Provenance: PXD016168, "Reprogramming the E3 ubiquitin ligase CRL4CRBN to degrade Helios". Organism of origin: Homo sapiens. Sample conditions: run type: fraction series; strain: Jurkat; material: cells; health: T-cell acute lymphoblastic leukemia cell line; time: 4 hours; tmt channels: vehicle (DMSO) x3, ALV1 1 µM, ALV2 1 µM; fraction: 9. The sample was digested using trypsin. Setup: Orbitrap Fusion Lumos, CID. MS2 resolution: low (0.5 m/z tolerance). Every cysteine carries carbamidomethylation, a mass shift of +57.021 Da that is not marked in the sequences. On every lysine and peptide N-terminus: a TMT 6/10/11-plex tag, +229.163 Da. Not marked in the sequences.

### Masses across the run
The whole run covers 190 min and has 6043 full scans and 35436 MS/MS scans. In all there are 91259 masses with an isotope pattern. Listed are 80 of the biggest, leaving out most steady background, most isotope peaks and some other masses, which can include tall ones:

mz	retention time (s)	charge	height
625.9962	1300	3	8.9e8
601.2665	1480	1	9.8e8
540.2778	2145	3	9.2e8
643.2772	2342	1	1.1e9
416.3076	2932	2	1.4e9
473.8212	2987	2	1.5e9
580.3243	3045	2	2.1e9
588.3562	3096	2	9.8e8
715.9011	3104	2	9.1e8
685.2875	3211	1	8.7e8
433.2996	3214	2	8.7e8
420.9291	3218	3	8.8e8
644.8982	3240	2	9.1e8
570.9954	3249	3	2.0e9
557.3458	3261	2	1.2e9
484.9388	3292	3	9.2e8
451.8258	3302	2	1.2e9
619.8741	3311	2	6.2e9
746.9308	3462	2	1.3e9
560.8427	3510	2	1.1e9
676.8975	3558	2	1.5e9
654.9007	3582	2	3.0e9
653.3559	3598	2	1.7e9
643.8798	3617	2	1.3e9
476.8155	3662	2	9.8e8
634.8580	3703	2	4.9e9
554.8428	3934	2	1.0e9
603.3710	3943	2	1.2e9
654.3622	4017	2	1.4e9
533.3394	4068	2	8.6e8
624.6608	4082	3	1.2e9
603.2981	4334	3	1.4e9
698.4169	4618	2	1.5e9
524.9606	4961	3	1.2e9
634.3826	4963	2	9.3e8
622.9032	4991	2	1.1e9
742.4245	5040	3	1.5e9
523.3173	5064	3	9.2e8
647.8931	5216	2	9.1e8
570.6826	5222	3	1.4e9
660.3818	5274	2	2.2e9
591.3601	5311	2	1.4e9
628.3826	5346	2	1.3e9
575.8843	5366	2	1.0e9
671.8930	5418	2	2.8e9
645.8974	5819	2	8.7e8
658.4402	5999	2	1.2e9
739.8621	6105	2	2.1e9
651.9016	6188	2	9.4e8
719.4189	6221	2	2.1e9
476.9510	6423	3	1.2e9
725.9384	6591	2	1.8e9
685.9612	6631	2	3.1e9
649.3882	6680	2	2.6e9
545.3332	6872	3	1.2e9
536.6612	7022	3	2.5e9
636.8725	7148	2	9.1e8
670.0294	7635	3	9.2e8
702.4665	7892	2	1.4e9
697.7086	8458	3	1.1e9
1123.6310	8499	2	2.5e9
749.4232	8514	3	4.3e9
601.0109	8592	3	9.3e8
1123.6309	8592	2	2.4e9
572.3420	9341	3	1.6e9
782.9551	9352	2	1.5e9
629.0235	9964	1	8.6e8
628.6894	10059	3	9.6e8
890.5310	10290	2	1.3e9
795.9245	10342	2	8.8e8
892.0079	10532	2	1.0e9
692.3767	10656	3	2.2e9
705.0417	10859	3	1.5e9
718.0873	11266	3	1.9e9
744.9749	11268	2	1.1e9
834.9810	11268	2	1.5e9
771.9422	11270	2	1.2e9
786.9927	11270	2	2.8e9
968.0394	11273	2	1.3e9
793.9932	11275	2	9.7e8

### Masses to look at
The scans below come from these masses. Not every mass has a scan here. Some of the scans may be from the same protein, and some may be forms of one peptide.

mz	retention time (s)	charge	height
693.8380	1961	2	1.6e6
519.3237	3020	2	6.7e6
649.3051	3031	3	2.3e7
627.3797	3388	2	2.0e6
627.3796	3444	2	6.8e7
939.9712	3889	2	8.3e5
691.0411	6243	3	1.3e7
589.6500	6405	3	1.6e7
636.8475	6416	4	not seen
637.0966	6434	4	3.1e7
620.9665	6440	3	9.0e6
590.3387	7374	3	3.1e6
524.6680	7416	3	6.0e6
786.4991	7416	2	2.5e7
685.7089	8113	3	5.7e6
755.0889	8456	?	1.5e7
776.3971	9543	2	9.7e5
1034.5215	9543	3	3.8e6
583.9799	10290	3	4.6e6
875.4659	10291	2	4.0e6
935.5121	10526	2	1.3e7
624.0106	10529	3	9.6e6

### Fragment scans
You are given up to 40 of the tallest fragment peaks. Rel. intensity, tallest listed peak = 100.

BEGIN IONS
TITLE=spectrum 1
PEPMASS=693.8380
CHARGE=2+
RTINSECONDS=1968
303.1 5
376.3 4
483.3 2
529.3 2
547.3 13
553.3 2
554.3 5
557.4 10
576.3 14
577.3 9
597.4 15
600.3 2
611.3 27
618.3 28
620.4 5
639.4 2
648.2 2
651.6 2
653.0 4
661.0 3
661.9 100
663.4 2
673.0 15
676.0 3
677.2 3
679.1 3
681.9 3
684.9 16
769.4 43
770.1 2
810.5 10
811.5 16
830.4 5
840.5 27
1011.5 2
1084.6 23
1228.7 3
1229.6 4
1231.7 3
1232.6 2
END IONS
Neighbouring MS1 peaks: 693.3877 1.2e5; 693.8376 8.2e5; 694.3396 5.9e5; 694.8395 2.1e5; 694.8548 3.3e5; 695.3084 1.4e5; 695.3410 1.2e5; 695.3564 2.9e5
Match: AQGAPDAPFHM[Oxidation], very high, 99%
Protein: Pleckstrin homology domain-containing family G member 2 (PLEKHG2, Q9H7P9)
Fragment ions:
ion	m/z
y2+	303.1
y4+	547.3
y5+	618.3
y7+	830.4
b4+	557.4
b6+	769.4
b7+	840.5
b9+	1084.6
b10++	611.3
y5-H2O+	600.3
prec-H2O++	684.9

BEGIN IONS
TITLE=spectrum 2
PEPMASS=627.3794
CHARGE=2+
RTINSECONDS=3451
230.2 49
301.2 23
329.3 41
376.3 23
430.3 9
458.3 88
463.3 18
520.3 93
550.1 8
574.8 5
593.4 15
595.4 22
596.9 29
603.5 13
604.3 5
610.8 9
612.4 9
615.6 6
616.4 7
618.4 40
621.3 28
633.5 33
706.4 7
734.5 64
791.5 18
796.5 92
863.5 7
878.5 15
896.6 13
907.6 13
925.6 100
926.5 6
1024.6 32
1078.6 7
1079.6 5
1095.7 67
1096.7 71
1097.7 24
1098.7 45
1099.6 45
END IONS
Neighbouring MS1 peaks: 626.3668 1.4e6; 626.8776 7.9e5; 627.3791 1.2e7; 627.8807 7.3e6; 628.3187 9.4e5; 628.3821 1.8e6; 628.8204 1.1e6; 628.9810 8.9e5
Match: VEYLGSK, very high, 99%
Protein: TIMELESS-interacting protein (TIPIN, Q9BVW5)
Fragment ions:
ion	m/z
y1+	376.3
y2+	463.3
y3+	520.3
y4+	633.5
y5+	796.5
y6+	925.6
b1+	329.3
b2+	458.3
b3+	621.3
b4+	734.5
b5+	791.5
b6+	878.5
y4-H2O+	615.6
y4-NH3+	616.4
y6-H2O+	907.6
a1+	301.2
a2+	430.3
a3+	593.4
a4+	706.4
prec-H2O++	618.4
y6+ 13C	926.5

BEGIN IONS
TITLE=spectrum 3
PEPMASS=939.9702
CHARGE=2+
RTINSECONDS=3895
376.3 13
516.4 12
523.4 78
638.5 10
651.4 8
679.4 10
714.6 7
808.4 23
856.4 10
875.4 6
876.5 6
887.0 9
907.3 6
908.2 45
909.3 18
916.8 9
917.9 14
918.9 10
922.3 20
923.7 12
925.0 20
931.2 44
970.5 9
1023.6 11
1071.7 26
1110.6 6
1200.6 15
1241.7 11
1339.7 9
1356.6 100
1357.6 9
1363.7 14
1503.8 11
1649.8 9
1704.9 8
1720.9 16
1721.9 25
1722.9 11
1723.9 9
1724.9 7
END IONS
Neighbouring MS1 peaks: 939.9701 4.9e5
Match: GTQYETNSMDFK, very high, 99%
Protein: Cadherin-4 (CDH4, P55283)
Fragment ions:
ion	m/z
y1+	376.3
y2+	523.4
y3+	638.5
y5+	856.4
y6+	970.5
y7+	1071.7
y8+	1200.6
y9+	1363.7
b3+	516.4
b4+	679.4
b5+	808.4
b7+	1023.6
b8+	1110.6
b9+	1241.7
b10+	1356.6
b11+	1503.8
b10-NH3+	1339.7
a4+	651.4
prec-H2O++	931.2
b10+ 13C	1357.6

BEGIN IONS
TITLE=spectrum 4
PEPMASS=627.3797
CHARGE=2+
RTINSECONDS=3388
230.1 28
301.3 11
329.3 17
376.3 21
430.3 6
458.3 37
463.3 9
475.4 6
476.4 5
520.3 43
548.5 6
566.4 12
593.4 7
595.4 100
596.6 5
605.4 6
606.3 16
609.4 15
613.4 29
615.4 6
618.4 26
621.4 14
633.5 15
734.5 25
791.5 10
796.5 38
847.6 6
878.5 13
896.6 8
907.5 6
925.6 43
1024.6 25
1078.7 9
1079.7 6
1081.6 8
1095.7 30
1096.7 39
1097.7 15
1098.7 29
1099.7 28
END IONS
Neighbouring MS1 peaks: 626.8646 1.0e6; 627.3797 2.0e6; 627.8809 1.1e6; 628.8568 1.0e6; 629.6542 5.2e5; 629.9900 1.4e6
Same precursor as scan 2. Recurring here: scan 2's b5+, b6+, y1+, y2+, y3+, y4+, y5+ and y6+.
Match: VEYLGSK, very high, 99%
Protein: TIMELESS-interacting protein (TIPIN, Q9BVW5)
Fragment ions:
ion	m/z
y1+	376.3
y2+	463.3
y3+	520.3
y4+	633.5
y5+	796.5
y6+	925.6
b1+	329.3
b2+	458.3
b3+	621.4
b4+	734.5
b5+	791.5
b6+	878.5
y4-H2O+	615.4
y6-H2O+	907.5
a1+	301.3
a2+	430.3
a3+	593.4
prec-H2O++	618.4

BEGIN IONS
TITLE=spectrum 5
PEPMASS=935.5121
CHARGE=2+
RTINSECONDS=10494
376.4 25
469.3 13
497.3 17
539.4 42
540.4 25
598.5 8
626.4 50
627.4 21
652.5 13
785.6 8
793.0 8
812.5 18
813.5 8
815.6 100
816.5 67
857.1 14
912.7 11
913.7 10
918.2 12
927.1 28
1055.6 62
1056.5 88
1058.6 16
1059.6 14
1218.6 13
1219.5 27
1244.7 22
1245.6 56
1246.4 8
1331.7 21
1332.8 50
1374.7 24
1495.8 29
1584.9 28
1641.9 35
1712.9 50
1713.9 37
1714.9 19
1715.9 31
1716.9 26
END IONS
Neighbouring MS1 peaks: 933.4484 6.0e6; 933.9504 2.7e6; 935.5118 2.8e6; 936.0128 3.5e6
Match: GPLEWQDYIYK, very high, 99%
Protein: Gem-associated protein 6 (GEMIN6, Q8WXD5)
Fragment ions:
ion	m/z
y1+	376.4
y2+	539.4
y3+	652.5
y4+	815.6
y6+	1058.6
y7+	1244.7
b3+	497.3
b4+	626.4
b5+	812.5
b7+	1055.6
b8+	1218.6
b9+	1331.7
a3+	469.3
a4+	598.5
b4+ 13C	627.4
b5+ 13C	813.5
y4+ 13C	816.5

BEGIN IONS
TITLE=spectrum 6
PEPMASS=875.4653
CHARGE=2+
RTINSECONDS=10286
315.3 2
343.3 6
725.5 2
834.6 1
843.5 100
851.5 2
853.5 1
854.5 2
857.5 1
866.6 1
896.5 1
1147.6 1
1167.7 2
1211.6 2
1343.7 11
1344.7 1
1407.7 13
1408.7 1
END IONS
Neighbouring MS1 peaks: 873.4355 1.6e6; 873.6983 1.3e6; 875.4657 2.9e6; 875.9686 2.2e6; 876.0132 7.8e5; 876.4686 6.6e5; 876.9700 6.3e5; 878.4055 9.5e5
Match: LPVWETIVCTM[Oxidation]R, high, 90%
Protein: AH receptor-interacting protein (AIP, O00170)
Fragment ions:
ion	m/z
y11+	1407.7
b1+	343.3
b4+	725.5
b5+	854.5
b8+	1167.7
a1+	315.3
y11+ 13C	1408.7

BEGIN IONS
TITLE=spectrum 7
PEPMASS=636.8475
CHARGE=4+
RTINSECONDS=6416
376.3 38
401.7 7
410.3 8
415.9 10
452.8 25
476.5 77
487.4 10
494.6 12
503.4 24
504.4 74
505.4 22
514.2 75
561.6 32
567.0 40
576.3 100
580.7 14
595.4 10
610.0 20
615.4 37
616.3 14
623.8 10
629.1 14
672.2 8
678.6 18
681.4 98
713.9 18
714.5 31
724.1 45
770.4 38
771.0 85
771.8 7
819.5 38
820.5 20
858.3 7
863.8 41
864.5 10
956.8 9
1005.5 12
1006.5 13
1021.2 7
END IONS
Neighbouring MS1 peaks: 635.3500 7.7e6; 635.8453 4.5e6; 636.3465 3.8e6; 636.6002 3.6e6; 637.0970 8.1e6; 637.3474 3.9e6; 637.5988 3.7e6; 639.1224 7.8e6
Match: KQDWSDHAIWWEQK, very high, 99%
Protein: Fermitin family homolog 3 (FERMT3, Q86UX7)
Fragment ions:
ion	m/z
y1+	376.3
y2+	504.4
y4+	819.5
y4++	410.3
y5+	1005.5
y5++	503.4
y7++	595.4
y11++	858.3
b3++	415.9
b6++	610.0
b7++	678.6
b7+++	452.8
b8++	713.9
b8+++	476.5
b9++	770.4
b9+++	514.2
b10++	863.8
b10+++	576.3
b11++	956.8
b12++	1021.2
b12+++	681.4
b13+++	724.1
y2-NH3+	487.4
y2+ 13C	505.4
y4+ 13C	820.5

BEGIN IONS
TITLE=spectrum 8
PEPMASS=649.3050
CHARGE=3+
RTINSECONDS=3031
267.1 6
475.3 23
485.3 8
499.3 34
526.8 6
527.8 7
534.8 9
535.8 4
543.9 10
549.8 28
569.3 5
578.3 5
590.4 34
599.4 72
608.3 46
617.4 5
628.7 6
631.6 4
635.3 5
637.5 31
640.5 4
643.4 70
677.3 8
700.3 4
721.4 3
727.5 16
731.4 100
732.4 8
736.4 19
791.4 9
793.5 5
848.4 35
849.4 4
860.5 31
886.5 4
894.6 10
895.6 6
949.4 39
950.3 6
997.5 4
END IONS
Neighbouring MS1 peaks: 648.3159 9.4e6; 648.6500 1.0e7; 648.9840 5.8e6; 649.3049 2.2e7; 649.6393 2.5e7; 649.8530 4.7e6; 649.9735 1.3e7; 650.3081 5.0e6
Match: WLSDEHTGNSDNWR, very high, 99%
Protein: Terminal uridylyltransferase 7 (TUT7, Q5VYS8)
Fragment ions:
ion	m/z
y3+	475.3
y4+	590.4
y5+	677.3
y6+	791.4
y7+	848.4
y8+	949.4
y9++	543.9
y10++	608.3
b4+	731.4
b5+	860.5
b6+	997.5
b6++	499.3
b7++	549.8
b8++	578.3
b9++	635.3
b11++	736.4
b12++	793.5
b13++	886.5
y9-H2O++	534.8
y12-H2O++	700.3
b8-H2O++	569.3
b11-H2O++	727.5
y10-H2O++ or b3-NH3+	599.4
prec-H2O+++	643.4
b4+ 13C	732.4
y7+ 13C	849.4
y8+ 13C	950.3

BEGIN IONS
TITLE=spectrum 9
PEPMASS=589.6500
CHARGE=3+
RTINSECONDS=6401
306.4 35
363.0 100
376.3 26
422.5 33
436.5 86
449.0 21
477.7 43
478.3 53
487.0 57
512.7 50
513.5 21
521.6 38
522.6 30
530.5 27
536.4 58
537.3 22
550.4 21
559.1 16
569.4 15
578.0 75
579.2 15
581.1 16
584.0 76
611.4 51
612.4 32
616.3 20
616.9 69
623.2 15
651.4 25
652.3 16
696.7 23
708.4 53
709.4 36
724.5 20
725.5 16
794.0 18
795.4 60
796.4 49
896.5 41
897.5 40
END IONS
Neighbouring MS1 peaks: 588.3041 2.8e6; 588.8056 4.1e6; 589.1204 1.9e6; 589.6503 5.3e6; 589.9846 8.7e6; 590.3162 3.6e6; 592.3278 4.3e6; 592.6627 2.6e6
Match: LMHLFTSGDCK, very high, 99%
Protein: Gem-associated protein 6 (GEMIN6, Q8WXD5)
Fragment ions:
ion	m/z
y1+	376.3
y2+	536.4
y3+	651.4
y4+	708.4
y5+	795.4
y6+	896.5
y6++	449.0
b3+	611.4
b3++	306.4
b4+	724.5
b4++	363.0
b5++	436.5
b6++	487.0
b7++	530.5
b8++	559.1
b9++	616.3
b10++	696.7
prec-H2O+++	584.0
y2+ 13C	537.3

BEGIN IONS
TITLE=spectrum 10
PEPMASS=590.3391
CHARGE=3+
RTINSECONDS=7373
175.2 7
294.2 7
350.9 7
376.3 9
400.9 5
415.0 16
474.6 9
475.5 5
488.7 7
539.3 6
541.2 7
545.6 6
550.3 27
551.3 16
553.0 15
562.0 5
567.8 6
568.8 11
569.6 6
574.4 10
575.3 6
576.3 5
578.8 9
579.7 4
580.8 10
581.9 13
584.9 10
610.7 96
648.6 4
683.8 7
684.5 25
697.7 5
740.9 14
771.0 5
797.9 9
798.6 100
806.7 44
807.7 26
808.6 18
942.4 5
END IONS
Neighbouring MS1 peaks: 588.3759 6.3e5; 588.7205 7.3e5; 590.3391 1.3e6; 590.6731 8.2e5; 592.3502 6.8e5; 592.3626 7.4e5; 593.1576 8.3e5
Match: KLQFEDFIDR, very high, 99%
Protein: TIMELESS-interacting protein (TIPIN, Q9BVW5)
Fragment ions:
ion	m/z
y1+	175.2
y4+	550.3
b1++	294.2
b2++	350.9
b3++	415.0
b5++	553.0
b6++	610.7
b7++	683.8
b8++	740.9
b9++	797.9

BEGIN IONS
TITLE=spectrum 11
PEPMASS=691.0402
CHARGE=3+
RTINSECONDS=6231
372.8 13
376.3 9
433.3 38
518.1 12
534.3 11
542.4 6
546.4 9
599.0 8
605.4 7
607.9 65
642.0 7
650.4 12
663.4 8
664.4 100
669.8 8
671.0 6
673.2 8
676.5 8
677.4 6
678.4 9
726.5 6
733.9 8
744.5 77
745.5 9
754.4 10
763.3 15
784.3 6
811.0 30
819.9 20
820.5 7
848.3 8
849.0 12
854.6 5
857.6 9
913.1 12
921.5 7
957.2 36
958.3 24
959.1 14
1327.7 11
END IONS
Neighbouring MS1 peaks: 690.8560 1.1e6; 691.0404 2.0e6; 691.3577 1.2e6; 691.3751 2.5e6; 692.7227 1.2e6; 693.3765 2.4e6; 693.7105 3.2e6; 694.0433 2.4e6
Match: GHGEWAEAM[Oxidation]LPTLGK, high, 90%
Protein: E3 ubiquitin-protein ligase MIB1 (MIB1, Q86YT6)
Fragment ions:
ion	m/z
y1+	376.3
y2+	433.3
y3+	546.4
y5+	744.5
y5++	372.8
y6+	857.6
b8++	534.3
b9++	607.9
b10+	1327.7
b10++	664.4
b12++	763.3
b13++	819.9
b14++	848.3
y5-H2O+	726.5
b9-H2O++	599.0
b12-H2O++	754.4
b13-H2O++	811.0
y5+ 13C	745.5

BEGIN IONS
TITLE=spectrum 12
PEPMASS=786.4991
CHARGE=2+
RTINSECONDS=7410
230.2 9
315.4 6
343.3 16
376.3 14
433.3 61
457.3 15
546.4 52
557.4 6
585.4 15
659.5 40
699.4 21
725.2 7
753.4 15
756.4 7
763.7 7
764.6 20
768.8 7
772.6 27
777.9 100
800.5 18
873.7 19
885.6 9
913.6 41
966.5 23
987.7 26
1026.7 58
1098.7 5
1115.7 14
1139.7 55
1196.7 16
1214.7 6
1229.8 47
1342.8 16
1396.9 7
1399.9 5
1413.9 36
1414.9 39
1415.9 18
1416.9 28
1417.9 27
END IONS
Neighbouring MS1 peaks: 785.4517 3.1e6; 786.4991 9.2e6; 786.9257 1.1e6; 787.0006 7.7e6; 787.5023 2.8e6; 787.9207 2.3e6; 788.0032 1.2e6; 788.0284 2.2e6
Match: LNQNTLLLGK, very high, 99%
Protein: Alpha/beta-tubulin-N-acetyltransferase 9 (NAT9, Q9BTE0)
Fragment ions:
ion	m/z
y1+	376.3
y2+	433.3
y3+	546.4
y4+	659.5
y5+	772.6
y6+	873.7
y7+	987.7
y8+	1115.7
y9+	1229.8
b1+	343.3
b2+	457.3
b3+	585.4
b4+	699.4
b5+	800.5
b6+	913.6
b7+	1026.7
b8+	1139.7
b9+	1196.7
y8-NH3+	1098.7
a1+	315.4
a3+	557.4
a6+	885.6
prec-H2O++	777.9

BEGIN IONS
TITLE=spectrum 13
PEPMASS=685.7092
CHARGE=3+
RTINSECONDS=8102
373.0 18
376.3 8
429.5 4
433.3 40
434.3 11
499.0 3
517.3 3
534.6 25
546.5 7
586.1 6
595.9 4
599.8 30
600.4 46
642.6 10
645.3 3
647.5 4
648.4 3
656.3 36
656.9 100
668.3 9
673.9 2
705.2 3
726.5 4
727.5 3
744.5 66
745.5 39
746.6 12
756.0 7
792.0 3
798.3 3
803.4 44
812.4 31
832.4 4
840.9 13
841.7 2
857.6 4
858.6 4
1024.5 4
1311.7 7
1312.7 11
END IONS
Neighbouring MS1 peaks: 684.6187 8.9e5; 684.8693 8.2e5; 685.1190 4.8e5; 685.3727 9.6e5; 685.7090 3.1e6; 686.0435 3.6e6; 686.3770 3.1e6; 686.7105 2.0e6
Compared with scan 11, this peptide measures about 15.99 Da lighter. Shared peaks include scan 11's b8++, y1+, y2+, y3+, y5+, y5++ and y6+. Moved by the same mass, divided by the ion's charge: that scan's b9++ to 599.8, b10+ to 1311.7, b10++ to 656.3, b13++ to 812.4.
Match: GHGEWAEAMLPTLGK, very high, 99%
Protein: E3 ubiquitin-protein ligase MIB1 (MIB1, Q86YT6)
Fragment ions:
ion	m/z
y1+	376.3
y2+	433.3
y3+	546.5
y4+	647.5
y5+	744.5
y5++	373.0
y6+	857.6
y6++	429.5
b7++	499.0
b8++	534.6
b9++	599.8
b10+	1311.7
b10++	656.3
b13++	812.4
b14++	840.9
y5-H2O+	726.5
y5+ 13C	745.5

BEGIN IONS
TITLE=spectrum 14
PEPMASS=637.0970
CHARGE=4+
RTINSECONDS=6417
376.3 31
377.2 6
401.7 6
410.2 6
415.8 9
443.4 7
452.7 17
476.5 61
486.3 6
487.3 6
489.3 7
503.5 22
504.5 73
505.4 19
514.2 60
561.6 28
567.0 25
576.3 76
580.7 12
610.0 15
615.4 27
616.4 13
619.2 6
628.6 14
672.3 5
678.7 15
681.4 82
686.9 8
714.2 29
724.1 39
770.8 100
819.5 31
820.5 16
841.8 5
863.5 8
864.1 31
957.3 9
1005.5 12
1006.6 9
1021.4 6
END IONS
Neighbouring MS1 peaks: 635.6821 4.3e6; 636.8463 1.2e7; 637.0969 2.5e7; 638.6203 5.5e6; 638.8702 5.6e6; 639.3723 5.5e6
Match: KQDWSDHAIWWEQK selected as M+1, very high, 99%
Protein: Fermitin family homolog 3 (FERMT3, Q86UX7)
Fragment ions:
ion	m/z
y1+	376.3
y2+	504.5
y4+	819.5
y4++	410.2
y5+	1005.5
y5++	503.5
b3++	415.8
b6++	610.0
b7++	678.7
b7+++	452.7
b8++	714.2
b8+++	476.5
b9++	770.8
b9+++	514.2
b10++	863.5
b10+++	576.3
b12++	1021.4
b12+++	681.4
b13+++	724.1
y2-H2O+	486.3
y3-H2O+	615.4
y1+ 13C	377.2
y2+ 13C	505.4
y3-H2O+ 13C	616.4
y4+ 13C	820.5
y5+ 13C	1006.6

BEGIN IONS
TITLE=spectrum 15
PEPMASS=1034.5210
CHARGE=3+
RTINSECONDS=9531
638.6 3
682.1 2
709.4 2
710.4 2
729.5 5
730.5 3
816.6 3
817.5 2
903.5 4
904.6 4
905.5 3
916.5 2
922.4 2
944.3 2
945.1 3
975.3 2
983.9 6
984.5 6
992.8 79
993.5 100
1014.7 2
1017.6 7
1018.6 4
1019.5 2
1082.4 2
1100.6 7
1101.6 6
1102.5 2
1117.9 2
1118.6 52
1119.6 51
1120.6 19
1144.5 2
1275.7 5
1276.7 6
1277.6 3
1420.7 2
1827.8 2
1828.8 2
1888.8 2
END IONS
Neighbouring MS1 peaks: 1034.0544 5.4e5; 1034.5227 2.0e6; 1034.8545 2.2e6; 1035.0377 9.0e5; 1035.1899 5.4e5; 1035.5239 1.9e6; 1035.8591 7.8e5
Match: TEVEDTLTPPPSDAGSPFQSSPLSLGSR, high, 90%
Protein: Sterol regulatory element-binding protein 1 (SREBF1, P36956)
Fragment ions:
ion	m/z
y7+	729.5
y8+	816.6
y9+	903.5
y12+	1275.7
y12++	638.6
y13++	682.1
y19++	944.3
y20++	992.8
b6+	904.6
b7+	1017.6
b8+	1118.6
y7+ 13C	730.5
y8+ 13C	817.5
b7+ 13C	1018.6

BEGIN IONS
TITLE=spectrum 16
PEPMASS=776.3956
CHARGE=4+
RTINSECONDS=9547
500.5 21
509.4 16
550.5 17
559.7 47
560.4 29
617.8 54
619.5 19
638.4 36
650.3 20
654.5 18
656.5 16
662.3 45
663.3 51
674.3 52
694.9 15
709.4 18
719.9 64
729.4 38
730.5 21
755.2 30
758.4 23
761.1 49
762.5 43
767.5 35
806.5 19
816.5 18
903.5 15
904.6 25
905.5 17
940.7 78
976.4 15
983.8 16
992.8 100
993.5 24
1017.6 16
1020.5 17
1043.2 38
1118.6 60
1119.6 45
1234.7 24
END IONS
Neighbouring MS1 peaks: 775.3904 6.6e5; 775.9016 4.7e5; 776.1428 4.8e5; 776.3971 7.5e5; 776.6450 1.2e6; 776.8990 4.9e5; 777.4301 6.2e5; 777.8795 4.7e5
Match: TEVEDTLTPPPSDAGSPFQSSPLSLGSR selected as M+1, high, 90%
Protein: Sterol regulatory element-binding protein 1 (SREBF1, P36956)
Fragment ions:
ion	m/z
y7+	729.4
y8+	816.5
y9+	903.5
y12++	638.4
y20++	992.8
y21++	1043.2
b6+	904.6
b7+	1017.6
b7++	509.4
b8+	1118.6
b13++	806.5
y20-H2O++	983.8
y7+ 13C	730.5
b6+ 13C	905.5
b8+ 13C	1119.6

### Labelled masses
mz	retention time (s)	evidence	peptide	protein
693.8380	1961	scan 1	AQGAPDAPFHM[Oxidation]	PLEKHG2
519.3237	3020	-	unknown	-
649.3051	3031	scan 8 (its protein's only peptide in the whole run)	WLSDEHTGNSDNWR	TUT7 (rests on one peptide)
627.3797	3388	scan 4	VEYLGSK	TIPIN
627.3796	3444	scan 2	VEYLGSK	TIPIN
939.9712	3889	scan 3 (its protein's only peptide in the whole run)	GTQYETNSMDFK	CDH4 (rests on one peptide)
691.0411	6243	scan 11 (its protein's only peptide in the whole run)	GHGEWAEAM[Oxidation]LPTLGK	MIB1 (rests on one peptide)
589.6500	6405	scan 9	LMHLFTSGDCK	GEMIN6
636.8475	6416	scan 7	KQDWSDHAIWWEQK	FERMT3
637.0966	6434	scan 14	KQDWSDHAIWWEQK selected as M+1	FERMT3
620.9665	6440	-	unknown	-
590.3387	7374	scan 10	KLQFEDFIDR	TIPIN
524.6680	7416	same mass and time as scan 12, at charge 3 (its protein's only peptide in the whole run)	LNQNTLLLGK	NAT9 (rests on one peptide)
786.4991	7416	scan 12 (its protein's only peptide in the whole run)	LNQNTLLLGK	NAT9 (rests on one peptide)
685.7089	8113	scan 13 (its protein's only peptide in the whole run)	GHGEWAEAMLPTLGK	MIB1 (rests on one peptide)
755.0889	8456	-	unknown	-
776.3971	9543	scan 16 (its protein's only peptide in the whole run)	TEVEDTLTPPPSDAGSPFQSSPLSLGSR selected as M+1	SREBF1 (rests on one peptide)
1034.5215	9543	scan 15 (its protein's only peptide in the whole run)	TEVEDTLTPPPSDAGSPFQSSPLSLGSR	SREBF1 (rests on one peptide)
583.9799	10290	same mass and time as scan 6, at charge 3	LPVWETIVCTM[Oxidation]R	AIP
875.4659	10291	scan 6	LPVWETIVCTM[Oxidation]R	AIP
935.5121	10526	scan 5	GPLEWQDYIYK	GEMIN6
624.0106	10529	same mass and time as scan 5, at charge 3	GPLEWQDYIYK	GEMIN6

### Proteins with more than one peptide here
- Scans 2, 4 and 10: 2 peptides of TIMELESS-interacting protein (TIPIN, Q9BVW5). These scans cover residues 117-133 of its 301 residues.
- Scans 5 and 9: 2 peptides of Gem-associated protein 6 (GEMIN6, Q8WXD5). These scans cover residues 8-18 and 82-92 of its 167 residues.